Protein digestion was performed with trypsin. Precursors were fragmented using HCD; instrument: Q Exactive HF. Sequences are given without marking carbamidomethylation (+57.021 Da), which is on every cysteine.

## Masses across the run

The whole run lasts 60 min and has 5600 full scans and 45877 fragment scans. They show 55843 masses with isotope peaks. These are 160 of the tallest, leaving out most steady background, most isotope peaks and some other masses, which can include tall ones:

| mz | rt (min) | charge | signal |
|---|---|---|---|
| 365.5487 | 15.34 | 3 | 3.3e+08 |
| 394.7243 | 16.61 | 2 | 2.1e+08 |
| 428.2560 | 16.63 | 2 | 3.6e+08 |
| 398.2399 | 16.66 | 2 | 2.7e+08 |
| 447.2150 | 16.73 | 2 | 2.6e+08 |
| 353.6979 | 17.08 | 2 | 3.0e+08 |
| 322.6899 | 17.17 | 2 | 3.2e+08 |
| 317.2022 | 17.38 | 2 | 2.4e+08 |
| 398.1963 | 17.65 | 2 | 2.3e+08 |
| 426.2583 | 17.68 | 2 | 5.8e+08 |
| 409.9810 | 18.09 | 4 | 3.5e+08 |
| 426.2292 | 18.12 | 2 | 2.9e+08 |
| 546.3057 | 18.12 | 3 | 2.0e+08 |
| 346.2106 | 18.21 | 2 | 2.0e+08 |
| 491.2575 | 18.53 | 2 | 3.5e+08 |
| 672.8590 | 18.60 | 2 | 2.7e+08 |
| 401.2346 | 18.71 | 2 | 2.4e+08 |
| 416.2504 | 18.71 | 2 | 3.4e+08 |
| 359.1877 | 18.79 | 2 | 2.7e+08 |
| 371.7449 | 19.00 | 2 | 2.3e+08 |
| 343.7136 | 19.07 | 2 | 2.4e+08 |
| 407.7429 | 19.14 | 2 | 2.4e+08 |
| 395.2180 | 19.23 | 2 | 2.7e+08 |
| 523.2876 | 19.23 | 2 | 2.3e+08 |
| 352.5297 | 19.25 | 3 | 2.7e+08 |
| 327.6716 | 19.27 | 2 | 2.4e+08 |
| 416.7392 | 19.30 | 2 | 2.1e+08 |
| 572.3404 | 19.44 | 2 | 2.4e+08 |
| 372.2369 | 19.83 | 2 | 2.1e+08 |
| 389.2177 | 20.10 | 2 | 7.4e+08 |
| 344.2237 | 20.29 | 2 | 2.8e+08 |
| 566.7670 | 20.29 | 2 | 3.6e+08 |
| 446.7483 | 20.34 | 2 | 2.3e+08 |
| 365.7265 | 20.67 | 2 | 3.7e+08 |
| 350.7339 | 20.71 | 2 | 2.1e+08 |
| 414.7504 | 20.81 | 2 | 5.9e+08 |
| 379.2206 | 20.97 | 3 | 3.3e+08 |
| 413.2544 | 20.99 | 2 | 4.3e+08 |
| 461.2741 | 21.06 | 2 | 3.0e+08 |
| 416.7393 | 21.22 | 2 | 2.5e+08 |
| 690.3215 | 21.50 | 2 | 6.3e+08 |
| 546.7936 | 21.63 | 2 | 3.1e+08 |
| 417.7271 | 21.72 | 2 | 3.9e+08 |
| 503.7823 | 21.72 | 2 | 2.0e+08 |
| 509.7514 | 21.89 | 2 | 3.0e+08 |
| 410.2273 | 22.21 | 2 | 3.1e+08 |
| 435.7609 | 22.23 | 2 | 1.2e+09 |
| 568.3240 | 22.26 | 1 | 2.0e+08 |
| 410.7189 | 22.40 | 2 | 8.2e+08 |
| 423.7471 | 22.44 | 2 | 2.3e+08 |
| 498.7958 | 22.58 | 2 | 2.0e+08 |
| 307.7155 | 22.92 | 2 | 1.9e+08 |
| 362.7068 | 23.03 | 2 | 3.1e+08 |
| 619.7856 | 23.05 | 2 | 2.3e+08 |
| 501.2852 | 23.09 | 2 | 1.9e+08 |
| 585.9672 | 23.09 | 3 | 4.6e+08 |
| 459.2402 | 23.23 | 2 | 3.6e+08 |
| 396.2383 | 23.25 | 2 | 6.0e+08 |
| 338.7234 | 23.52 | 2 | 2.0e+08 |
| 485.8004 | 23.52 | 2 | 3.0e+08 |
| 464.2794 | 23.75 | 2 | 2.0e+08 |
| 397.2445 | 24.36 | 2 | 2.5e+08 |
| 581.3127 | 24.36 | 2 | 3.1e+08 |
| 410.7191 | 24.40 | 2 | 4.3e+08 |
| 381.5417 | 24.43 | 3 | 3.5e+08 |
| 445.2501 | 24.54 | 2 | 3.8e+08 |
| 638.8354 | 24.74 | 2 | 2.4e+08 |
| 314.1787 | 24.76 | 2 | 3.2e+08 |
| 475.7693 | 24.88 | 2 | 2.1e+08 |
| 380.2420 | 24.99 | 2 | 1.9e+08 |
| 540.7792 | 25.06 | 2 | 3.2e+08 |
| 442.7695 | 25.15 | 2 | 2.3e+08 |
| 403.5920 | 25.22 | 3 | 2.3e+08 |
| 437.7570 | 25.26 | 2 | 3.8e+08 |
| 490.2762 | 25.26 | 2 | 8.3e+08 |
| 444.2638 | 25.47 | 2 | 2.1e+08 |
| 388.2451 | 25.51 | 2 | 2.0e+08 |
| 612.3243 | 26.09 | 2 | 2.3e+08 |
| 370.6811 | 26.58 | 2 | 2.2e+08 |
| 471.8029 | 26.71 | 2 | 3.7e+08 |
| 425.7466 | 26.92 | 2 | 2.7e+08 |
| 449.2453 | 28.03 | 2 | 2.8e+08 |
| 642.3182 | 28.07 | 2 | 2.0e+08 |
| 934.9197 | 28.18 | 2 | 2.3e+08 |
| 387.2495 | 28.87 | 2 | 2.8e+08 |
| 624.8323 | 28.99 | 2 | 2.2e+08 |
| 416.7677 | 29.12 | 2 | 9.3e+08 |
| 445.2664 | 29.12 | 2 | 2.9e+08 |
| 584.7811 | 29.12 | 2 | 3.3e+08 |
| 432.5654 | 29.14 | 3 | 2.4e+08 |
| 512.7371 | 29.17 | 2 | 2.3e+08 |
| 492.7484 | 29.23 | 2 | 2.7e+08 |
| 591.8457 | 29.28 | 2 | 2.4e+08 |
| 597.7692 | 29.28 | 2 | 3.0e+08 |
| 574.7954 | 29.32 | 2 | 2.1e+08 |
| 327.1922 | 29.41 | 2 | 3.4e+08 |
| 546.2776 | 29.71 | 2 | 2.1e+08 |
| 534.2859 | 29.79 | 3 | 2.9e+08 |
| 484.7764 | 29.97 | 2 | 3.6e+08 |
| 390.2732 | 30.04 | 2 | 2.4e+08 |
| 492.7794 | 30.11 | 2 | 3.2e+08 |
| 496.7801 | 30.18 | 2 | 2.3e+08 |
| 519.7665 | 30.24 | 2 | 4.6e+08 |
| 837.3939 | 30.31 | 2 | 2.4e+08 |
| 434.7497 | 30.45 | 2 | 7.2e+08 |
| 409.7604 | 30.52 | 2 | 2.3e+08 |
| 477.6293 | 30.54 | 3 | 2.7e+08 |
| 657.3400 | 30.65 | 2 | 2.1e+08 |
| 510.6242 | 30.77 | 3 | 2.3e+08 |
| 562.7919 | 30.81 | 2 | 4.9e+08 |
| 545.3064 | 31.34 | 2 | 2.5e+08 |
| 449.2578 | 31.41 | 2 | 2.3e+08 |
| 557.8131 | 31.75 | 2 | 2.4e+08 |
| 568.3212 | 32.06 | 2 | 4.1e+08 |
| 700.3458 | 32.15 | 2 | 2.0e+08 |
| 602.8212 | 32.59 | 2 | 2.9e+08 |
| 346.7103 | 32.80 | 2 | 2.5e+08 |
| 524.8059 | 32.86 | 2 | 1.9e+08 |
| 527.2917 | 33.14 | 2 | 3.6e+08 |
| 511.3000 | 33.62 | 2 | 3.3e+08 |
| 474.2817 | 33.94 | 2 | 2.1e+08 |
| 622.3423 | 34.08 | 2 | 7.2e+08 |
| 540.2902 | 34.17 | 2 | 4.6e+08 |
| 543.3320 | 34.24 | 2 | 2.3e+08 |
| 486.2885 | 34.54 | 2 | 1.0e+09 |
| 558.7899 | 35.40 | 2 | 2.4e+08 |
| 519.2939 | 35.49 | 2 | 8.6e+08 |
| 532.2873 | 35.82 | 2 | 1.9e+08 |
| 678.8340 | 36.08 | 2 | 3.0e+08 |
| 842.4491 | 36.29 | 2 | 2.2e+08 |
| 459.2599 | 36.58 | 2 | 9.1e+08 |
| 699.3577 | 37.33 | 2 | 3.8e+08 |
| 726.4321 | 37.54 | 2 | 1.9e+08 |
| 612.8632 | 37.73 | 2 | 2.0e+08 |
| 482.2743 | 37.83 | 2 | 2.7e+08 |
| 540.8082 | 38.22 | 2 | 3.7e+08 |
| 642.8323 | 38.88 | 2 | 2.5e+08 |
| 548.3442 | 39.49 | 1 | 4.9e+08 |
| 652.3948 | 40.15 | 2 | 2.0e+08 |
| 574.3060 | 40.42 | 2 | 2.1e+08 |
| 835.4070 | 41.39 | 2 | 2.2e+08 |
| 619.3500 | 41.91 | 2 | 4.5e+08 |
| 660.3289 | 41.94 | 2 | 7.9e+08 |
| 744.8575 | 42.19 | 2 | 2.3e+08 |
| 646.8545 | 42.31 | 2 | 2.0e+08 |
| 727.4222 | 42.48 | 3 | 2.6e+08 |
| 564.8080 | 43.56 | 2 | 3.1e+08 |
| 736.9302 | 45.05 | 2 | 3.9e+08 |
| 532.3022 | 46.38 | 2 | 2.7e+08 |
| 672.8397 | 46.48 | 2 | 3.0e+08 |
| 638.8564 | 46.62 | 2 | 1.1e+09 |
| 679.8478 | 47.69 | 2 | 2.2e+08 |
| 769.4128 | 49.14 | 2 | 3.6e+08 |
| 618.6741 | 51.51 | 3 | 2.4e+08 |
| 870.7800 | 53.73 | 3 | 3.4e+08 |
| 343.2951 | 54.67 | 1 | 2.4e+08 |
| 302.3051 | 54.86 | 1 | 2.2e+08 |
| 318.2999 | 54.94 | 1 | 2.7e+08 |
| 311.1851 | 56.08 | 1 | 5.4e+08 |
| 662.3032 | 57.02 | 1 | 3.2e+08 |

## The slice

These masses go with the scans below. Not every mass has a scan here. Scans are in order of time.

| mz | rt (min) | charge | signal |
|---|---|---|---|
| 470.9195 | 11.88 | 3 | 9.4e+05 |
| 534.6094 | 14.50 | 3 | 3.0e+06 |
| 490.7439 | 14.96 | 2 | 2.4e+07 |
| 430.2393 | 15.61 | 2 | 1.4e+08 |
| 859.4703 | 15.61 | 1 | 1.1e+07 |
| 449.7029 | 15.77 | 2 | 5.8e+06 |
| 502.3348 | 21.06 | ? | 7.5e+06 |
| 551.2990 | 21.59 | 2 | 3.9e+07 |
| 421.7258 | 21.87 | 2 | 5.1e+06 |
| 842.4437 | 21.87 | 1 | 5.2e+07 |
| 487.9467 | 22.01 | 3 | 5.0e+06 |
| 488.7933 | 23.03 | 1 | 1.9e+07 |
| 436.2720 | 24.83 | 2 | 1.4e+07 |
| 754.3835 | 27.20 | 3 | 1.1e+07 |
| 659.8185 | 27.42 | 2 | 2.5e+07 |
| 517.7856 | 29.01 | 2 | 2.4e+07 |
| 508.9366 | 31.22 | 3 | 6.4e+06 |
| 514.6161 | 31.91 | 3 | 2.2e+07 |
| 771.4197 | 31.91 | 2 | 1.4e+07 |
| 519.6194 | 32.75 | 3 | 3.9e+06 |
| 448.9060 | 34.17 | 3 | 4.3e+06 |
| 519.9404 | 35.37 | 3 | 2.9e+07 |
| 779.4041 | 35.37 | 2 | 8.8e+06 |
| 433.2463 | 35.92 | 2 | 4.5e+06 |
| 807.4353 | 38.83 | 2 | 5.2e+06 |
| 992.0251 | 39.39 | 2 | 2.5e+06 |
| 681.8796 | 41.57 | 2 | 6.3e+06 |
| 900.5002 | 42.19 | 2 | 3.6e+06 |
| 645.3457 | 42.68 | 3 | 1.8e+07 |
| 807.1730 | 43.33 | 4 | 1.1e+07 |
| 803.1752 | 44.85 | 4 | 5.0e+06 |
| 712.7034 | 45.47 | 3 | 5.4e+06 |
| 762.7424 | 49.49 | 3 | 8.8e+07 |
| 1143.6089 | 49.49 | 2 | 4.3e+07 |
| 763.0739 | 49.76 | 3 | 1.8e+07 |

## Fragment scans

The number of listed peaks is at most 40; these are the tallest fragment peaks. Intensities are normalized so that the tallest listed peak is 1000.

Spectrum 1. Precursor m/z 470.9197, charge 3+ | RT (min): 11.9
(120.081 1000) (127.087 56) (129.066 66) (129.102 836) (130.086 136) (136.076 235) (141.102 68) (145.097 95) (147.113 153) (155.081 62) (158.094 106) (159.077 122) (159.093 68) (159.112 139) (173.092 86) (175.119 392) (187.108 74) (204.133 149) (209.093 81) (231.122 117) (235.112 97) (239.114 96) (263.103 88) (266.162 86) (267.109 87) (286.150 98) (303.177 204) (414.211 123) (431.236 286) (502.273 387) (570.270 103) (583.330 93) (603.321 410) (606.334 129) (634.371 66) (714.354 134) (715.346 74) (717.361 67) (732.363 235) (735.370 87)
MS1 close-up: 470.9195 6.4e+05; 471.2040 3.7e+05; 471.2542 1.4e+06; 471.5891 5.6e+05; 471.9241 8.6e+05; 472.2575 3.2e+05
Fragment matches:
  603.321 y5
  175.119 y1
  502.273 y4
  431.236 y3
  732.363 y6
  303.177 y2
  714.354 y6-H2O
  414.211 y3-NH3
  158.094 y1-NH3
  286.150 y2-NH3
  266.162 b2
Candidates:
* KHNLSVETAQQR, 0.99

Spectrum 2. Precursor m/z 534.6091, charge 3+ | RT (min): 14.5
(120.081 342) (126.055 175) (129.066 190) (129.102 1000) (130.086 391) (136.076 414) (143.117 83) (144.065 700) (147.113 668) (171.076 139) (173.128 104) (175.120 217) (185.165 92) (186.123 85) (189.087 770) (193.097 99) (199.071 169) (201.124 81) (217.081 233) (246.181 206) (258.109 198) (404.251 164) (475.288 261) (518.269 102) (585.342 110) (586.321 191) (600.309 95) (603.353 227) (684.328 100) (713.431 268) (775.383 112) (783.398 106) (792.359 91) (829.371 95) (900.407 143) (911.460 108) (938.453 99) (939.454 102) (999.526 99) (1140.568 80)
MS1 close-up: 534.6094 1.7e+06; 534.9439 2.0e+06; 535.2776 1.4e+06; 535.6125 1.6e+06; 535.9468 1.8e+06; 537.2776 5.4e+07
Fragment matches:
  129.102 y1-H2O
  189.087 a2
  147.113 y1
  130.086 y1-NH3
  475.288 y5
  217.081 b2
  603.353 y6
  246.181 y2
  586.321 y6-NH3
  129.066 int AG
  199.071 b2-H2O
  404.251 y4
  900.407 b8
  173.128 int TV-CO
  829.371 b7
  201.124 int TV
Candidates:
* DTTERPEAVQAGTVK, 0.99

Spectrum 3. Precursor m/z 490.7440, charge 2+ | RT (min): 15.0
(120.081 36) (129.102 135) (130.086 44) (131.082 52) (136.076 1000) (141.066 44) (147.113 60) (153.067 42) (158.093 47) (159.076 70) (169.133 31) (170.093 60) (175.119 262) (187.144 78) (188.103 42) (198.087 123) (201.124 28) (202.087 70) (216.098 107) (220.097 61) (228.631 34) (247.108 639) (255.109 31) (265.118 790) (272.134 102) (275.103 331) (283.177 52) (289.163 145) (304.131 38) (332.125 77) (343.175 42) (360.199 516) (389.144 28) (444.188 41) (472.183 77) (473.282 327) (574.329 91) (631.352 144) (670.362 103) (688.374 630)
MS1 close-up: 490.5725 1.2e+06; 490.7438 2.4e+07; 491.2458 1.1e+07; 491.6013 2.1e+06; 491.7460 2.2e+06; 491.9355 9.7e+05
Fragment matches:
  136.076 imm. Y
  265.118 a2
  688.374 y7
  360.199 y3
  275.103 b2-H2O
  473.282 y4
  175.119 y1
  289.163 y2
  631.352 y6
  198.087 int GGT-H2O
  216.098 int GGT
  670.362 y7-H2O
  272.134 y2-NH3
  574.329 y5
  332.125 b3-H2O
  159.076 int GT
  131.082 int GT-CO
  158.093 y1-NH3
  141.066 int GT-H2O
  343.175 y3-NH3
  228.631 y4-NH3 2+
  389.144 b4-H2O
Candidates:
* EYGGTLANR, 0.99

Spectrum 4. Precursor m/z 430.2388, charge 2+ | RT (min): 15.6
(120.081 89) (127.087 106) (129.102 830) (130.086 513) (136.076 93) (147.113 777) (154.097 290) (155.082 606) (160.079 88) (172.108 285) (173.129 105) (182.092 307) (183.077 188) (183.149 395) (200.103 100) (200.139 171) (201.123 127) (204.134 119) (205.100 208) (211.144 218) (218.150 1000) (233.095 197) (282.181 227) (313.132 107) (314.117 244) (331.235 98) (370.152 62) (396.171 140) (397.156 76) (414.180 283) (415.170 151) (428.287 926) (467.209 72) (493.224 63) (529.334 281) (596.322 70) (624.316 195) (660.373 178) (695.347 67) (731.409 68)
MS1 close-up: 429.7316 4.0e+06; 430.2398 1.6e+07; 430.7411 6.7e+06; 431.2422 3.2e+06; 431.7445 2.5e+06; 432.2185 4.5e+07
Fragment matches:
  218.150 y2
  428.287 y4
  129.102 y1-H2O
  147.113 y1
  130.086 y1-NH3
  183.149 int PI-CO
  182.092 b2-H2O
  172.108 a2
  414.180 b4-H2O
  529.334 y5
  314.117 b3-NH3
  282.181 int PIA
  211.144 int PI
  205.100 int MT-CO
  233.095 int MT
  624.316 b6-H2O
  183.077 b2-NH3
  660.373 y6
  200.139 y2-H2O
  201.123 y2-NH3
  313.132 b3-H2O
  200.103 b2
  331.235 y3
  731.409 y7
Candidates:
* QAMTPIAK, 0.99

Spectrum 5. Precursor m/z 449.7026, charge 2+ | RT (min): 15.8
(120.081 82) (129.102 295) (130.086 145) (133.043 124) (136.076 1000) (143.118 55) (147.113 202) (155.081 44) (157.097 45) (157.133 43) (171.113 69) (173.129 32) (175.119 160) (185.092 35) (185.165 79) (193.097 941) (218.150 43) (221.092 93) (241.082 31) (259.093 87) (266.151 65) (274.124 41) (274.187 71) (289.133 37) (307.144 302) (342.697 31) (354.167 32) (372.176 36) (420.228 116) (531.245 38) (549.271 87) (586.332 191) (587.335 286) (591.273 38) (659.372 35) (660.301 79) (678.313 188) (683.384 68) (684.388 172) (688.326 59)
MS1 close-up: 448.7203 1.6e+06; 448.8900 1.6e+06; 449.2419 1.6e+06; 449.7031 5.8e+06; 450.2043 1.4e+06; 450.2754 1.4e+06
Fragment matches:
  136.076 imm. Y
  193.097 a2
  307.144 y2
  129.102 y1-H2O
  147.113 y1
  678.313 y5
  130.086 y1-NH3
  133.043 imm. C(cam)
  420.228 y3
  221.092 b2
  549.271 y4
  259.093 int EE
  660.301 y5-H2O
  274.124 int LC
  289.133 y2-H2O
  372.176 int EEL
  354.167 int EEL-H2O
  241.082 int EE-H2O
Candidates:
* GYEELCK, 0.99

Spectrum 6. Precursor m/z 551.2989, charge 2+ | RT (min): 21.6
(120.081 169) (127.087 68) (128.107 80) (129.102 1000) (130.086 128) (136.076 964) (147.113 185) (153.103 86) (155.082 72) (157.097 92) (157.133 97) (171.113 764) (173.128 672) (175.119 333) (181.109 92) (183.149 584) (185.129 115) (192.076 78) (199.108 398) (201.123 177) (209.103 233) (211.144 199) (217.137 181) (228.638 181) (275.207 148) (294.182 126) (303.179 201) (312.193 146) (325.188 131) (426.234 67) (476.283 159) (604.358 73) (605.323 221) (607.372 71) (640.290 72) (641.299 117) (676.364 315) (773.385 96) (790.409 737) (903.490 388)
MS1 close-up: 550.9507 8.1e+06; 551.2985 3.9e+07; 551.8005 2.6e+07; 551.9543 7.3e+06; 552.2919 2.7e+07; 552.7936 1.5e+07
Fragment matches:
  171.113 a2
  790.409 y7
  199.108 b2
  903.490 y8
  175.119 y1
  676.364 y6
  605.323 y5
  476.283 y4
  312.193 b3
  325.188 int PLN
  294.182 b3-H2O
  773.385 y7-NH3
  426.234 b4
Candidates:
* TPLNAESLTR, 0.99

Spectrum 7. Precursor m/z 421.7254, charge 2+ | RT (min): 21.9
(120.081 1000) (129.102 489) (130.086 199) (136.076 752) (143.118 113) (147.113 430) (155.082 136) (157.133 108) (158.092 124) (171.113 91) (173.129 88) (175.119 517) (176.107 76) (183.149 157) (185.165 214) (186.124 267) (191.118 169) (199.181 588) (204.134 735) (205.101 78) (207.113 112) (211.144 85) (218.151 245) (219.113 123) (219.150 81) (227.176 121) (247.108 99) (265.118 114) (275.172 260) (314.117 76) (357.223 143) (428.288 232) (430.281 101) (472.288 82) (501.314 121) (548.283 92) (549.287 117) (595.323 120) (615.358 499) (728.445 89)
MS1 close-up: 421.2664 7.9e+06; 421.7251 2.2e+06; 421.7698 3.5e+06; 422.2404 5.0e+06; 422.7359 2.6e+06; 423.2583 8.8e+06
Compared with scan 4, the neutral mass is about 17.03 Da lighter. Shared peaks include scan 4's y1, y2 and y4.
Fragment matches:
  129.102 y1-H2O
  147.113 y1
  218.151 y2
  428.288 y4
  130.086 y1-NH3
  155.082 a2
  314.117 b3
Candidates:
* (-17.03)-QAMTPIAK, 0.90
Probable co-eluting peptide: LLNAAAIR (2+), giving y1 175.119, b2 227.176, y4 430.281, y5 501.314, y6 615.358, y7 728.445

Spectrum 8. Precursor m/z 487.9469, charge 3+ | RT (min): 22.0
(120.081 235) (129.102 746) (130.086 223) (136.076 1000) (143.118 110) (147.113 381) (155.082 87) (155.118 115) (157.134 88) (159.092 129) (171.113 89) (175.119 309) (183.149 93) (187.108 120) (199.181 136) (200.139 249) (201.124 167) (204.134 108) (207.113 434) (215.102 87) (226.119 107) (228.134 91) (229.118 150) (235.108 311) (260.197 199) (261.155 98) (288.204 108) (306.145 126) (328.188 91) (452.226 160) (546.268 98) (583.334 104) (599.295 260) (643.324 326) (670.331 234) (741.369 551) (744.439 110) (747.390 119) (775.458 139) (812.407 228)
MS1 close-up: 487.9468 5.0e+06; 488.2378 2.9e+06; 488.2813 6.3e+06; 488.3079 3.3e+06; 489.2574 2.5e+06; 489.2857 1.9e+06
Fragment matches:
  129.102 y1-H2O
  147.113 y1
  643.324 y6
  130.086 y1-NH3
  226.119 b2-H2O
  261.155 y2
  546.268 y5
Candidates:
* KDVLILHPGPMNK, 0.90

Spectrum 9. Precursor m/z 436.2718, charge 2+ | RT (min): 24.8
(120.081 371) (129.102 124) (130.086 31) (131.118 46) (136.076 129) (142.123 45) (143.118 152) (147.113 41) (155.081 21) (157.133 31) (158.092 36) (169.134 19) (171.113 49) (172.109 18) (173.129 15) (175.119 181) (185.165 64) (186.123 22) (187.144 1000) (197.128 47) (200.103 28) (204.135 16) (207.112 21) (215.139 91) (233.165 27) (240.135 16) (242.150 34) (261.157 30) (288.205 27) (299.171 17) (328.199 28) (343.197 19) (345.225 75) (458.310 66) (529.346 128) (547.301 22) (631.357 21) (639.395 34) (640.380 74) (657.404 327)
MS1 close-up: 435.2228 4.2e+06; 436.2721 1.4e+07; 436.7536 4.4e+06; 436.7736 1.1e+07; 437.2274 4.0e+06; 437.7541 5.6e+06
Fragment matches:
  187.144 a2
  657.404 y6
  175.119 y1
  143.118 int LG-CO
  529.346 y5
  215.139 b2
  345.225 y3
  640.380 y6-NH3
  458.310 y4
  171.113 int LG
  197.128 b2-H2O
  158.092 y1-NH3
  242.150 int IQ
  328.199 y3-NH3
  200.103 int QA
  288.205 y2
  343.197 b3
  172.109 int QA-CO
Candidates:
* TIQALGLR, 0.99

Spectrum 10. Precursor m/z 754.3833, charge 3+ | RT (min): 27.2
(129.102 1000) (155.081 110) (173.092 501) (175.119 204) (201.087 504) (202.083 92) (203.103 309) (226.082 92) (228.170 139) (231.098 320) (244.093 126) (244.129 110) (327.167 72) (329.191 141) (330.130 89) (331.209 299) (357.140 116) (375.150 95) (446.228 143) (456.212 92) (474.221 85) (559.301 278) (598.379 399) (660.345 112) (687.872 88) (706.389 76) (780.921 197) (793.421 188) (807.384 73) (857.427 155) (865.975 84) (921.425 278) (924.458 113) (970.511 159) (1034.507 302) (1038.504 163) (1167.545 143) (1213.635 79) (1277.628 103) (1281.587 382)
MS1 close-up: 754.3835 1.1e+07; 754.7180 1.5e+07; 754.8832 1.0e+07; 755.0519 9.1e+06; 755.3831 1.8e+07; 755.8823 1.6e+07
Fragment matches:
  331.209 y3
  175.119 y1
  446.228 y4
  357.140 b3-H2O
  375.150 b3
Candidates:
* MWGAVGRAGLRAFSGGGSPN(+0.98)VGR, 0.45
* MWGAVGRAGLRAFSGGGSPNVGR selected as M+1, 0.15
* none of these, 0.40

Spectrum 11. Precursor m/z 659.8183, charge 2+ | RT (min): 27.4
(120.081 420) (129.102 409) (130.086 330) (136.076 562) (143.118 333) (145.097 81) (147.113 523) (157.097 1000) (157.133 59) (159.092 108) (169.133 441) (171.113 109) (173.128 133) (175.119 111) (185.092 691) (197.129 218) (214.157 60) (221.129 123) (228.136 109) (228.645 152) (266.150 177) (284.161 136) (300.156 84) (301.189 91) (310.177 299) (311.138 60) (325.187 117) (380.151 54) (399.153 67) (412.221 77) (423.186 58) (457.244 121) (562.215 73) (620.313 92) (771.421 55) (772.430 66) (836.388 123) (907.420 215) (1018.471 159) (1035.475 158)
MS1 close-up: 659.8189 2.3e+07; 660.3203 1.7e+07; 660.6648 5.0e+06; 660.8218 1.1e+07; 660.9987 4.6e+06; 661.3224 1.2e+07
Fragment matches:
  157.097 a2
  185.092 b2
  136.076 imm. Y
  147.113 y1
  169.133 int PV-CO
  120.081 imm. F
  129.102 y1-H2O
  130.086 y1-NH3
  310.177 y2
  197.129 int PV
  907.420 y7
  266.150 b3-H2O
  1035.475 y8
  284.161 b3
  836.388 y6
  457.244 y3
  325.187 int PVQ
  228.136 int VQ
  620.313 y4
  412.221 b4
  311.138 int YF
Candidates:
* SPVQATDYFYK, 0.99

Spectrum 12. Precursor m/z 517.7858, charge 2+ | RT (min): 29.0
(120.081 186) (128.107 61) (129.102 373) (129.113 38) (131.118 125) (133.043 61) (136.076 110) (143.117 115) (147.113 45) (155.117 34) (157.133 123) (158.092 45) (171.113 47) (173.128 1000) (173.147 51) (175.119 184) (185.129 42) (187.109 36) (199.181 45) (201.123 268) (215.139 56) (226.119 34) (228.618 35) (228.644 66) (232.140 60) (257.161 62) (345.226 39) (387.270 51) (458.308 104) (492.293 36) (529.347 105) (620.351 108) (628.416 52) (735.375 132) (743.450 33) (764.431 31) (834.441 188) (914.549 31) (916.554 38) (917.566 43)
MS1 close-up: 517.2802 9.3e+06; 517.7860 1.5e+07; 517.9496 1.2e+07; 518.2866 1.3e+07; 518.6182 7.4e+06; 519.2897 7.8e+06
Fragment matches:
  173.128 a2
  201.123 b2
  834.441 y7
  120.081 imm. F
  175.119 y1
  735.375 y6
  143.117 int IG-CO
  620.351 y5
  232.140 y2
  171.113 int IG
  158.092 y1-NH3
  345.226 y3
  129.113 imm. R
  492.293 y4
Candidates:
* TVVDQFIGR, 0.99

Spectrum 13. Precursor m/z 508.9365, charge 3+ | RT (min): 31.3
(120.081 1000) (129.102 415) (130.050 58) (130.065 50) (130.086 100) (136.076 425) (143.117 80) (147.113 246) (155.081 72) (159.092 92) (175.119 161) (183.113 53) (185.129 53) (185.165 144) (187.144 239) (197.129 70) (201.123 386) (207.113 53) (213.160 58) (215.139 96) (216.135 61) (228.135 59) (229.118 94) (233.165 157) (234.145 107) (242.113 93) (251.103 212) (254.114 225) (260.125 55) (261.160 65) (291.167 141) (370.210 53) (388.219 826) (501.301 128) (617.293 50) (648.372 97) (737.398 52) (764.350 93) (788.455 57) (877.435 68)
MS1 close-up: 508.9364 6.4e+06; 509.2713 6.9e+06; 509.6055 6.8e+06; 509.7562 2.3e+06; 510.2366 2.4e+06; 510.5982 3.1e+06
Fragment matches:
  120.081 imm. F
  388.219 y4
  129.102 y1-H2O
  147.113 y1
  233.165 int LF-CO
  291.167 y3
  501.301 y5
  234.145 y2
  130.086 y1-NH3
  648.372 y6
  764.350 b6
  242.113 int PGS
  155.081 int PG
  877.435 b7
  261.160 int LF
  216.135 y2-H2O
  370.210 y4-H2O
  617.293 b5-H2O
Candidates:
* KEFETELFIPGSK, 0.99

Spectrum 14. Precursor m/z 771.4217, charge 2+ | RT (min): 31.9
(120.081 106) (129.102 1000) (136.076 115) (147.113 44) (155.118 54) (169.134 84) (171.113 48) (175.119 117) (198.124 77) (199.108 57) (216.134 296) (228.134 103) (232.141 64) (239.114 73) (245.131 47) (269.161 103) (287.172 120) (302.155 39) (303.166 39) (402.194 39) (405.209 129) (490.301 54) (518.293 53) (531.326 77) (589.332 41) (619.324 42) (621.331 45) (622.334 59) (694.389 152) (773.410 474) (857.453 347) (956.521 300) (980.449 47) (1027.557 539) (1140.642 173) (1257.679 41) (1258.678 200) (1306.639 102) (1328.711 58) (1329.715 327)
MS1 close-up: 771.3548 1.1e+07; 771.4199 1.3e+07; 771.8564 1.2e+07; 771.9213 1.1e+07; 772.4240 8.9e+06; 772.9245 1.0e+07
Fragment matches:
  1027.557 y9
  857.453 y7
  956.521 y8
  216.134 b2
  1140.642 y10
  694.389 y6
  287.172 b3
  175.119 y1
  136.076 imm. Y
  269.161 b3-H2O
  198.124 b2-H2O
  531.326 y5
  232.141 y2
  199.108 b2-NH3
  171.113 int AV
  402.194 b4
Candidates:
* SKADIAVYYSLVGR, 0.99

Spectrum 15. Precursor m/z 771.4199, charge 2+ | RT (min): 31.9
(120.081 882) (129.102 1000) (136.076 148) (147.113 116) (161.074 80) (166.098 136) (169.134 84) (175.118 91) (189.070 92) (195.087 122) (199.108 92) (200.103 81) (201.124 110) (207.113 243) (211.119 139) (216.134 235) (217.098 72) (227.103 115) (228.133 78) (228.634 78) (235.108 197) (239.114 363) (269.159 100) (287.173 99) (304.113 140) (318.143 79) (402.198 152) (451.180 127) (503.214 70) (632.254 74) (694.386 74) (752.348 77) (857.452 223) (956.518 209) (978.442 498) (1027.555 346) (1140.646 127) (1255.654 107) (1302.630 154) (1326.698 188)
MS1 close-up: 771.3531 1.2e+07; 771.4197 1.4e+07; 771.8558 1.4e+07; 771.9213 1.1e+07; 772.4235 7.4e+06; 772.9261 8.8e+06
The same precursor as scan 14 and at about the same time. Shared peaks include scan 14's b3, b4, y1, y6, y7, y8, y9 and y10.
Fragment matches:
  1027.555 y9
  216.134 b2
  857.452 y7
  956.518 y8
  1326.698 y12
  402.198 b4
  136.076 imm. Y
  1140.646 y10
  1255.654 y11
  269.159 b3-H2O
  287.173 b3
  199.108 b2-NH3
  175.118 y1
  694.386 y6
Candidates:
* SKADIAVYYSLVGR, 0.99

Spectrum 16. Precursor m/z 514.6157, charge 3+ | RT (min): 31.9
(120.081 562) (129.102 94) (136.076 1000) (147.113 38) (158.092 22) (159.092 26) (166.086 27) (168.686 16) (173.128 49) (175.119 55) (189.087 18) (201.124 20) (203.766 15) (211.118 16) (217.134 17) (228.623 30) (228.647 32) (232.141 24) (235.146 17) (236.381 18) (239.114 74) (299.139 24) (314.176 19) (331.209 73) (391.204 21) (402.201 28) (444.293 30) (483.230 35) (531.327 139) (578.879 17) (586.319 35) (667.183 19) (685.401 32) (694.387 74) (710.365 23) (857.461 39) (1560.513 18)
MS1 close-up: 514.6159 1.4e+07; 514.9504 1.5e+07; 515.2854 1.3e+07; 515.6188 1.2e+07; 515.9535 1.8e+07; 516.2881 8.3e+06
Same neutral mass as scan 15, in a different charge state and at about the same time. Shared peaks include that scan's b4, y1, y6 and y7.
Fragment matches:
  136.076 imm. Y
  531.327 y5
  694.387 y6
  331.209 y3
  175.119 y1
  173.128 int SL-CO
  857.461 y7
  586.319 b6
  685.401 b7
  444.293 y4
  402.201 b4
  232.141 y2
  158.092 y1-NH3
  201.124 int SL
Candidates:
* SKADIAVYYSLVGR, 0.99

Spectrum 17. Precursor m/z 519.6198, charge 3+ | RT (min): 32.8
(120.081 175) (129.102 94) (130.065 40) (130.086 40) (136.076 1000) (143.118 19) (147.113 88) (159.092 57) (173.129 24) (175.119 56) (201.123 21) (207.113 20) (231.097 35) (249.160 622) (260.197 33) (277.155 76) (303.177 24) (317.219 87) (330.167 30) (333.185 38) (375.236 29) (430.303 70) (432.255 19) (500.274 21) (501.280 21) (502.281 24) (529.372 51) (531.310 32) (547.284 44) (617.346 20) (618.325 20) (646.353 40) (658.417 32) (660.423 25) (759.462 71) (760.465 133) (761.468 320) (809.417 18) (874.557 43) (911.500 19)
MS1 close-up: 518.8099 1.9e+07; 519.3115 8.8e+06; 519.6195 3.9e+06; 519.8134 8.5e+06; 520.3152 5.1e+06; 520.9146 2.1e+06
Fragment matches:
  136.076 imm. Y
  175.119 y1
  646.353 y6
  375.236 y3
  617.346 b6-H2O
  911.500 b8
  809.417 y7
Candidates:
* SPLHSILYDGVSLR, 0.90
Probable co-eluting peptide: YITEVLGIK (2+), giving y1 147.113, y2 260.197, b2 277.155, y3 317.219, y4 430.303, y5 529.372, y6 658.417, y7 759.462

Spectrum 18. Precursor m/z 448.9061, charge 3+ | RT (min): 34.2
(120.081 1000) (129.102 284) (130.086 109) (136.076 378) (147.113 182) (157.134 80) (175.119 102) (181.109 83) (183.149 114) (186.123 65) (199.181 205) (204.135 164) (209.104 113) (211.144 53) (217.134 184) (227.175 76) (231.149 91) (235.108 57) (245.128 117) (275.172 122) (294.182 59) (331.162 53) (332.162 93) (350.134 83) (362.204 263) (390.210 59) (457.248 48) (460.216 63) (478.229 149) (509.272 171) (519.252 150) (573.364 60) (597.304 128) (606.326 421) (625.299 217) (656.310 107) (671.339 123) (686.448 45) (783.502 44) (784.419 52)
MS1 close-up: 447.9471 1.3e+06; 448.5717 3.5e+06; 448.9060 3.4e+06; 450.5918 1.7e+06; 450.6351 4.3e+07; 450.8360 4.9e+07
Fragment matches:
  120.081 imm. F
  606.326 y6
  129.102 y1-H2O
  362.204 y4
  625.299 b5
  217.134 int PF-CO
  147.113 y1
  509.272 y5
  204.135 y2
  478.229 b4
  597.304 a5
  275.172 y3
  245.128 int PF
  183.149 int IP-CO
  130.086 y1-NH3
  332.162 int PFS
  350.134 int SDF
  186.123 y2-H2O
  460.216 b4-H2O
  235.108 int FS
  211.144 int IP
  331.162 b3
Candidates:
* KSDFFIPFSAGK selected as M+1, 0.99

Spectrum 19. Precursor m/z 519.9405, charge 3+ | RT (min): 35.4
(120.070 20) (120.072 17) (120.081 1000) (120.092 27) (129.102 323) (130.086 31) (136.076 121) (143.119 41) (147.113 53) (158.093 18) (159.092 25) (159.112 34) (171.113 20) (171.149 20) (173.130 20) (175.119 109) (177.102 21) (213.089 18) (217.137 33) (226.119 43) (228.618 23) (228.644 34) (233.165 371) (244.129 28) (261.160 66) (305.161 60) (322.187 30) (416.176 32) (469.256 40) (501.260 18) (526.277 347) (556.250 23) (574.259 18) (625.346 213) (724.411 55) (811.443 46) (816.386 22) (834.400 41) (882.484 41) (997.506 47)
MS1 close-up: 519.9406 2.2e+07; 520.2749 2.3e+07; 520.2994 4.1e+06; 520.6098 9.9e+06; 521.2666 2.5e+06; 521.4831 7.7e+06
Fragment matches:
  120.081 imm. F
  233.165 a2
  526.277 y4
  625.346 y5
  175.119 y1
  261.160 b2
  305.161 y2-NH3
  724.411 y6
  997.506 y9
  811.443 y7
  143.119 int IG-CO
  834.400 b8
  882.484 y8
  469.256 y3
  416.176 int GDKD
  322.187 y2
  244.129 int DK
  816.386 b8-H2O
  171.113 int IG
  158.093 y1-NH3
Candidates:
* FIGDKDASVVGFFR, 0.99

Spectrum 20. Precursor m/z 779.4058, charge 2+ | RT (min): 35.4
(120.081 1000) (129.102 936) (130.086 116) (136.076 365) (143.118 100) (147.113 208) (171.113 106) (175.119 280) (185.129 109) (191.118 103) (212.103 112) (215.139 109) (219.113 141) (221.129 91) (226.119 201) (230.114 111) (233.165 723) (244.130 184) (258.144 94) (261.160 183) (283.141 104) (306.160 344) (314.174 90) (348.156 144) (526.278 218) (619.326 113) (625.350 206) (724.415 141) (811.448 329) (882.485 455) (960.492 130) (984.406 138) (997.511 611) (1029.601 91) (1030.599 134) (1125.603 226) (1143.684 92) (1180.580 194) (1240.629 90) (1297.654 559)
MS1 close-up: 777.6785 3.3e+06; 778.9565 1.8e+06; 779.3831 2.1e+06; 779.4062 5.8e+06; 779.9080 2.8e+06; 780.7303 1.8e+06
The same neutral mass as scan 19, at another charge and at about the same time. Shared peaks include scan 19's b2, y1, y4, y5, y6, y7, y8 and y9.
Fragment matches:
  120.081 imm. F
  233.165 a2
  997.511 y9
  1297.654 y12
  882.485 y8
  811.448 y7
  175.119 y1
  1125.603 y10
  526.278 y4
  625.350 y5
  244.130 int DK
  261.160 b2
  724.415 y6
  171.113 int IG
  143.118 int IG-CO
  258.144 int ASV
  1240.629 y11
Candidates:
* FIGDKDASVVGFFR, 0.99

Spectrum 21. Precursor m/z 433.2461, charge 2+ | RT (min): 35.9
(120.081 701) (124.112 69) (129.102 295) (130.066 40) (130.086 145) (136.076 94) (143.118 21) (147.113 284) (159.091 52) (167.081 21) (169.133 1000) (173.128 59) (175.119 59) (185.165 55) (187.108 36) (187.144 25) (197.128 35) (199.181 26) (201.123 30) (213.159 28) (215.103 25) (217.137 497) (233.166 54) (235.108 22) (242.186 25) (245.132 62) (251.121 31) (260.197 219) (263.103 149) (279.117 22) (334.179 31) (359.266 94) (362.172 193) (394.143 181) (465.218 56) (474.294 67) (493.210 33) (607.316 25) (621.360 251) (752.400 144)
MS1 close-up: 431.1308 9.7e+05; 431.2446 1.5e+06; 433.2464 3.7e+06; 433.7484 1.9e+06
Fragment matches:
  120.081 imm. F
  217.137 a2
  129.102 y1-H2O
  147.113 y1
  621.360 y5
  260.197 y2
  362.172 int FDV
  394.143 int MFD
  263.103 int FD
  130.086 y1-NH3
  752.400 y6
  359.266 y3
  474.294 y4
  245.132 b2
  185.165 int VL-CO
  187.108 int DV-CO
  493.210 int MFDV
  251.121 int MF-CO
  213.159 int VL
  215.103 int DV
  242.186 y2-H2O
  235.108 int FD-CO
  279.117 int MF
Candidates:
* LMFDVLK, 0.98

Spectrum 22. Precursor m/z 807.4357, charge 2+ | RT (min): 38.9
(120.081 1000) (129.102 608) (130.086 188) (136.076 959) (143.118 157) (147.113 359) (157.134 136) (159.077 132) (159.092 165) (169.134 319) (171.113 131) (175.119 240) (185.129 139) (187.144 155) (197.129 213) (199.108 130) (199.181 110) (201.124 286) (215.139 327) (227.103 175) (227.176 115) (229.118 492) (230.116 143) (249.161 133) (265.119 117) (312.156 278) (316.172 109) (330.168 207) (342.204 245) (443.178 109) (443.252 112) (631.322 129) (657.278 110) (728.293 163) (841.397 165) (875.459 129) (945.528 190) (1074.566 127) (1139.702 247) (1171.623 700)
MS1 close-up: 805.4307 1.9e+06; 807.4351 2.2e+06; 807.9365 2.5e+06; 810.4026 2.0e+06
Fragment matches:
  1171.623 y11
  129.102 y1-H2O
  229.118 b2
  147.113 y1
  201.124 a2
  312.156 int DLT-H2O
  342.204 b3
  330.168 int DLT
  945.528 y9
  130.086 y1-NH3
  1074.566 y10
  443.252 b4
  657.278 int PETDVD
  443.178 int PETD
Candidates:
* IDLTPETDVDAILAK, 0.90

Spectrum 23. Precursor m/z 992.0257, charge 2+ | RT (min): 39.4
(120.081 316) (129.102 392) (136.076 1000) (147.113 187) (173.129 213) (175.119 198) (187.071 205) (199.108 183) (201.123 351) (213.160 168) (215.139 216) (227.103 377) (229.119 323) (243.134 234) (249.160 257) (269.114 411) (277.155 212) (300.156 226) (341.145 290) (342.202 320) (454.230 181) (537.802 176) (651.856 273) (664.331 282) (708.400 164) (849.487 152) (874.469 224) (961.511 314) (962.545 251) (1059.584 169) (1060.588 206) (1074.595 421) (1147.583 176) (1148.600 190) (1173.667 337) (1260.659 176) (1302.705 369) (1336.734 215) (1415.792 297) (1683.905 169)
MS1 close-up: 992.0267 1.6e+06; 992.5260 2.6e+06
Fragment matches:
  136.076 imm. Y
  269.114 y2
  342.202 int IVE
  341.145 int PEN
  300.156 b3
  187.071 b2
  454.230 int IPEN
  1147.583 b10
  1260.659 b11
  1683.905 y14
Candidates:
* ADIPENIKEHLIVELYS, 0.60
* none of these, 0.40

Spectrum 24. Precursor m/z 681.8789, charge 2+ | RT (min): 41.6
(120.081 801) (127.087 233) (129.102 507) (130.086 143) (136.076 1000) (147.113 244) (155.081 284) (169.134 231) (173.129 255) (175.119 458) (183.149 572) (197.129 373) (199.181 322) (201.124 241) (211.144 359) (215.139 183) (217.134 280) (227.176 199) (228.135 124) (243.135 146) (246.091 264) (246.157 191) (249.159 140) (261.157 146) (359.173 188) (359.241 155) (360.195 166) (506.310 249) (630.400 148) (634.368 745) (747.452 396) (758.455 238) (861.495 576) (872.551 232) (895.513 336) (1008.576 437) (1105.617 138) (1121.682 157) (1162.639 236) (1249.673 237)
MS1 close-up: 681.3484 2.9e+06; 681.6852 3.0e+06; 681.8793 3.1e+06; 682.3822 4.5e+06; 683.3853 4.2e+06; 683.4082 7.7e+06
Fragment matches:
  120.081 imm. F
  634.368 y5
  861.495 y7
  175.119 y1
  747.452 y6
  155.081 int GP
  173.129 a2
  506.310 y4
  201.124 b2
  1249.673 y11
  1162.639 y10
  127.087 int GP-CO
  246.157 y2
  359.173 int PFN
  359.241 y3
  1105.617 y9
  228.135 int NI
Candidates:
* ISGPFNIQFLAR, 0.99

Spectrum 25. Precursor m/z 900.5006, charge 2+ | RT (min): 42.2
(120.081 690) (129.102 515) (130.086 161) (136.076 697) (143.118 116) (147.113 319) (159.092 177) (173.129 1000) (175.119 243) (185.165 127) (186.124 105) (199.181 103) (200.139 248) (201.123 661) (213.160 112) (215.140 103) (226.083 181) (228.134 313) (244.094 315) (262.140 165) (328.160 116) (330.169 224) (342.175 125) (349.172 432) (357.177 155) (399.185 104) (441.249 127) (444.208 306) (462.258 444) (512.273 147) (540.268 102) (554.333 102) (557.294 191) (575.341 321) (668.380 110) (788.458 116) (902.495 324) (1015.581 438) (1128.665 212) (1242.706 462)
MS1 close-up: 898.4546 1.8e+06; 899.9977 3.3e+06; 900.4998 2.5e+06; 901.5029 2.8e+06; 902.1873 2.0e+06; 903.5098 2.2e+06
Fragment matches:
  173.129 a2
  201.123 b2
  129.102 y1-H2O
  1242.706 y11
  462.258 y4
  1015.581 y9
  349.172 y3
  902.495 y8
  575.341 y5
  147.113 y1
  244.094 int EN
  228.134 int NI
  444.208 b4
  200.139 int NI-CO
  330.169 b3
  1128.665 y10
  557.294 b5
  226.083 int EN-H2O
  262.140 y2
  130.086 y1-NH3
  357.177 int LEN
  185.165 int VI-CO
  441.249 int LNNV
  342.175 int NIN
  788.458 y7
  328.160 int NNV
  213.160 int VI
  540.268 b5-NH3
Candidates:
* SLENINLLNNVILSDK selected as M+1, 0.70
* SLENINLLNNVIISDK selected as M+1, 0.30

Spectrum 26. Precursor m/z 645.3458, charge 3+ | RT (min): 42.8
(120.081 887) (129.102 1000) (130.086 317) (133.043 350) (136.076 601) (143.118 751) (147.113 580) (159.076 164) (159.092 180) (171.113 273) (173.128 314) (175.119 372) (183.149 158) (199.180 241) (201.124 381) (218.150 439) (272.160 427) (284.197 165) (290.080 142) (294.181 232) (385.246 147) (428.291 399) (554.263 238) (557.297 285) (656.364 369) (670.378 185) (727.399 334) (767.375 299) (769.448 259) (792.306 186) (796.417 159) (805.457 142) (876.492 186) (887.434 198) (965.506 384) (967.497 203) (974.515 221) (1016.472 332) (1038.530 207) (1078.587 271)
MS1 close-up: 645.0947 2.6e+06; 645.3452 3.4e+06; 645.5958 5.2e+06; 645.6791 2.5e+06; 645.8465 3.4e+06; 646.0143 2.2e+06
Fragment matches: no assignments
Candidates: no confident match

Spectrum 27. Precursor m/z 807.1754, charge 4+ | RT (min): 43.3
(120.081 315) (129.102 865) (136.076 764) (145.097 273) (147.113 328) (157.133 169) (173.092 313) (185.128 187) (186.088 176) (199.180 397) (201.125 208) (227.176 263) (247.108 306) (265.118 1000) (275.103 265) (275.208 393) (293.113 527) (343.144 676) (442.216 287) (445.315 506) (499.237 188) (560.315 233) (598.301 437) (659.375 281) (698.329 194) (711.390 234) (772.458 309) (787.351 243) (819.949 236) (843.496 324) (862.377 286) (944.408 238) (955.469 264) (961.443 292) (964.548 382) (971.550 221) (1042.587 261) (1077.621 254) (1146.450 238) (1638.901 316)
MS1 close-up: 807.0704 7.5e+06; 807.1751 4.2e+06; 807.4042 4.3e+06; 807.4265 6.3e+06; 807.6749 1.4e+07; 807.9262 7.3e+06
Fragment matches:
  129.102 y1-H2O
  445.315 y4
  275.208 y2
  964.548 y9
  147.113 y1
  1638.901 y16
  120.081 imm. F
  961.443 b9
  862.377 b8
  1077.621 y10
  787.351 b7-H2O
  944.408 b9-NH3
  819.949 y16 2+
Candidates:
* EFAPM(+15.99)NVGVILSGGQAPGGHNVISGLFDGIKK, 0.90

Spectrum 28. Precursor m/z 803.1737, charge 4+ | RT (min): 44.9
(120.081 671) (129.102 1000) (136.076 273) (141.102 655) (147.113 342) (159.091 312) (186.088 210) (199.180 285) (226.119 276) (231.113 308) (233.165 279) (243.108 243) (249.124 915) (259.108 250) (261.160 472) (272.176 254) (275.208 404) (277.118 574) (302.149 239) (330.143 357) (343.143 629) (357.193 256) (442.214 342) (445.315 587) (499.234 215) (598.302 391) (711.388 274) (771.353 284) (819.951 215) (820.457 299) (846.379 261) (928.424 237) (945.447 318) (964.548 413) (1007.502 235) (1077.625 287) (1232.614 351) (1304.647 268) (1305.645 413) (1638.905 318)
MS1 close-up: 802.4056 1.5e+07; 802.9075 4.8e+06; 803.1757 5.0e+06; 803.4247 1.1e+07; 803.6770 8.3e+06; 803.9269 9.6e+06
Compared with scan 27, the neutral mass is about 16.01 Da lighter. Recurring here: that scan's y1, y2, y4, y9, y10, y16 and y16 2+. Shifted by that mass: scan 27's b8 to 846.379, b9 to 945.447.
Fragment matches:
  129.102 y1-H2O
  249.124 a2
  120.081 imm. F
  343.143 int PMN
  445.315 y4
  277.118 b2
  261.160 int LF
  964.548 y9
  275.208 y2
  598.302 int PMNVGV
  330.143 b3-H2O
  442.214 int PMNV
  147.113 y1
  945.447 b9
  1638.905 y16
  820.457 y16 2+ 13C
  1077.625 y10
  771.353 b7-H2O
  233.165 int LF-CO
  226.119 int APG
  846.379 b8
  259.108 b2-H2O
  243.108 int GGQ
  928.424 b9-NH3
  819.951 y16 2+
  499.234 int PMNVG
  186.088 int GQ
Candidates:
* EFAPMNVGVILSGGQAPGGHNVISGLFDGIKK, 0.90

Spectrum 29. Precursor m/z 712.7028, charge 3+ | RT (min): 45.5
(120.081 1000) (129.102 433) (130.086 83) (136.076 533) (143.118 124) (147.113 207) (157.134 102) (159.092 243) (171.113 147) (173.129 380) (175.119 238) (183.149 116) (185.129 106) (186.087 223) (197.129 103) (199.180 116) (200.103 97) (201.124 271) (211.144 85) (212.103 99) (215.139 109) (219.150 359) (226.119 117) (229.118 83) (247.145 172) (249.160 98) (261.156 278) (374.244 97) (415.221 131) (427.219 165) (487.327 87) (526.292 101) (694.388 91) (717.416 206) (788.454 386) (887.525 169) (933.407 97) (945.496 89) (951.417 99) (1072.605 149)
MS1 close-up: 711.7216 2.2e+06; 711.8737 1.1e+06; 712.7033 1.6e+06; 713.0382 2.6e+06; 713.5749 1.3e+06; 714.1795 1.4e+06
Fragment matches: no assignments
Candidates: unidentified

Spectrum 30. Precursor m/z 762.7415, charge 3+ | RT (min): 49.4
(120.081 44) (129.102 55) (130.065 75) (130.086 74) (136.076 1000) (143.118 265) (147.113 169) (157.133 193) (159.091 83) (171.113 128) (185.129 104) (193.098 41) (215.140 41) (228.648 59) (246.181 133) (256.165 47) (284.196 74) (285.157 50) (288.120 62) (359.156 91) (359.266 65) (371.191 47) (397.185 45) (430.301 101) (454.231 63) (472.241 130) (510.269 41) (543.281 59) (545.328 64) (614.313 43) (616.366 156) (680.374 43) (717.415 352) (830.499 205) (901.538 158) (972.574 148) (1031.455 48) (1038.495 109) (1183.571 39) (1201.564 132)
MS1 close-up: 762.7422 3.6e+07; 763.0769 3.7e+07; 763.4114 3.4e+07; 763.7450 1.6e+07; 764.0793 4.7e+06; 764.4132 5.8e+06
Fragment matches:
  136.076 imm. Y
  717.415 y7
  143.118 a2
  830.499 y8
  157.133 int LA-CO
  147.113 y1
  901.538 y9
  616.366 y6
  972.574 y10
  246.181 y2
  1201.564 b12
  171.113 b2
  1038.495 b11
  185.129 int LA
  430.301 y4
  359.156 int TADA
  159.091 imm. W
  130.086 y1-NH3
  284.196 b3
  359.266 y3
  545.328 y5
  288.120 int TAD
  129.102 y1-H2O
  256.165 int LAA
  371.191 int ADAL
  680.374 b8
  215.140 int IT
Candidates:
* GIIGGPNAWDGYLAAITADALVK, 0.99

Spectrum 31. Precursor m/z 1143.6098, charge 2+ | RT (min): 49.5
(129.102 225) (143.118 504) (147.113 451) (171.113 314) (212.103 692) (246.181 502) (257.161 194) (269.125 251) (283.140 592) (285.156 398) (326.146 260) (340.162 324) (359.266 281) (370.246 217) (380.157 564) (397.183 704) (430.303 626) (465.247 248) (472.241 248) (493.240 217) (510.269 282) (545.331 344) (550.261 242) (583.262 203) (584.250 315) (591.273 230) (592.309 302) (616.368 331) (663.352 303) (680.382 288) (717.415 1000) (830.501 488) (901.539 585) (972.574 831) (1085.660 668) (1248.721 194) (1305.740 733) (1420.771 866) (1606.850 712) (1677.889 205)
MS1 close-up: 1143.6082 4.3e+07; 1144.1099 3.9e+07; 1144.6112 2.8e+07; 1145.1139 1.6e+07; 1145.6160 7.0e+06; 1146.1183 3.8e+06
Same neutral mass as scan 30, in a different charge state and at about the same time. The peaks in common include that scan's y3, y4, y5, y6, y7, y8, y9 and y10.
Fragment matches:
  717.415 y7
  1420.771 y14
  972.574 y10
  1305.740 y13
  1606.850 y15
  212.103 int PN
  1085.660 y11
  430.303 y4
  283.140 int PNA
  901.539 y9
  143.118 a2
  246.181 y2
  830.501 y8
  147.113 y1
  545.331 y5
  616.368 y6
  340.162 int GPNA
  584.250 int PNAWD
  171.113 b2
  663.352 b8-NH3
  592.309 b7-NH3
  359.266 y3
  326.146 int GGPN
  269.125 int GPN
  129.102 y1-H2O
  1677.889 y16
  1248.721 y12
Candidates:
* GIIGGPNAWDGYLAAITADALVK, 0.99

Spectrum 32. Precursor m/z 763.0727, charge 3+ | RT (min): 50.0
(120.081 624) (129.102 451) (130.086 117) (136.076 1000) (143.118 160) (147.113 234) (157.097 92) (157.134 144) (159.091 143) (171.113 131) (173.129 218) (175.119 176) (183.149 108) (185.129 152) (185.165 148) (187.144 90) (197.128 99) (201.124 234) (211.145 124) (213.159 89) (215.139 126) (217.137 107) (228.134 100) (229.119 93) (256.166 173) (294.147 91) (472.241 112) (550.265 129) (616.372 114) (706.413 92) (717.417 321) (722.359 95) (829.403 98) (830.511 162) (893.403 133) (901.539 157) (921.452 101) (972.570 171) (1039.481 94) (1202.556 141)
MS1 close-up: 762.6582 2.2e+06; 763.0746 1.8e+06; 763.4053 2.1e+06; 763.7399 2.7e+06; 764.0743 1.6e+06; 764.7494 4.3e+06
Against scan 31, the neutral mass is about 0.99 Da heavier. Recurring here: scan 31's b2, y1, y6, y7, y8, y9 and y10.
Fragment matches:
  136.076 imm. Y
  129.102 y1-H2O
  717.417 y7
  147.113 y1
  256.166 int LAA
  972.570 y10
  830.511 y8
  143.118 a2
  901.539 y9
  185.129 int LA
  185.165 int LV-CO
  157.134 int LA-CO
  159.091 imm. W
  1202.556 b12
  171.113 b2
  215.139 int IT
  130.086 y1-NH3
  616.372 y6
  228.134 int IGG
  197.128 int IT-H2O
  1039.481 b11
  187.144 int IT-CO
  213.159 int LV
Candidates:
* GIIGGPN(+0.98)AWDGYLAAITADALVK, 0.85
* none of these, 0.15

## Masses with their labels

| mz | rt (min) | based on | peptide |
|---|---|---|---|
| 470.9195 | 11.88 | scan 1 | KHNLSVETAQQR |
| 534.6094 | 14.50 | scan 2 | DTTERPEAVQAGTVK |
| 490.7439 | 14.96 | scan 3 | EYGGTLANR |
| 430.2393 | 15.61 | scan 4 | QAMTPIAK |
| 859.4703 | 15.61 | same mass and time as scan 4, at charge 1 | QAMTPIAK |
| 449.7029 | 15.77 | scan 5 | GYEELCK |
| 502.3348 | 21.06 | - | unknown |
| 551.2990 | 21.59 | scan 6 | TPLNAESLTR |
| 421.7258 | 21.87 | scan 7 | (-17.03)-QAMTPIAK |
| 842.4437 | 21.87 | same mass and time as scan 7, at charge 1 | (-17.03)-QAMTPIAK |
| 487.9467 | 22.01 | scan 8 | KDVLILHPGPMNK |
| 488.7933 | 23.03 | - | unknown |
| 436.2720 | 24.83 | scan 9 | TIQALGLR |
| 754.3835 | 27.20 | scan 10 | MWGAVGRAGLRAFSGGGSPN(+0.98)VGR (only a guess) |
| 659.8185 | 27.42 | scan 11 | SPVQATDYFYK |
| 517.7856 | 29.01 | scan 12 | TVVDQFIGR |
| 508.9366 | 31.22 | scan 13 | KEFETELFIPGSK |
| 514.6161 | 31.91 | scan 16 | SKADIAVYYSLVGR |
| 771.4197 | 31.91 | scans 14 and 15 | SKADIAVYYSLVGR |
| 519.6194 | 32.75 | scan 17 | SPLHSILYDGVSLR |
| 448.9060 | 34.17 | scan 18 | KSDFFIPFSAGK selected as M+1 |
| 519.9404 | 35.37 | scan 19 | FIGDKDASVVGFFR |
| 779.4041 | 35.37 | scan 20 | FIGDKDASVVGFFR |
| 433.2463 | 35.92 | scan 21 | LMFDVLK |
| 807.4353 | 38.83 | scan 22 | IDLTPETDVDAILAK |
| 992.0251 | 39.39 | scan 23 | ADIPENIKEHLIVELYS (uncertain) |
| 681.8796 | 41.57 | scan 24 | ISGPFNIQFLAR |
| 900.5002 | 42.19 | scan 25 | SLENINLLNNVILSDK selected as M+1 (I or L uncertain) |
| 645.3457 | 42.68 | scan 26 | unknown |
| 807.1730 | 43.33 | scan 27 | EFAPM(+15.99)NVGVILSGGQAPGGHNVISGLFDGIKK |
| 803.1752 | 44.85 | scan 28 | EFAPMNVGVILSGGQAPGGHNVISGLFDGIKK |
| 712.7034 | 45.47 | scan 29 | unknown |
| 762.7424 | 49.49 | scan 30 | GIIGGPNAWDGYLAAITADALVK |
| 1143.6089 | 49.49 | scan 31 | GIIGGPNAWDGYLAAITADALVK |
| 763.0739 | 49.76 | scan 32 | GIIGGPN(+0.98)AWDGYLAAITADALVK |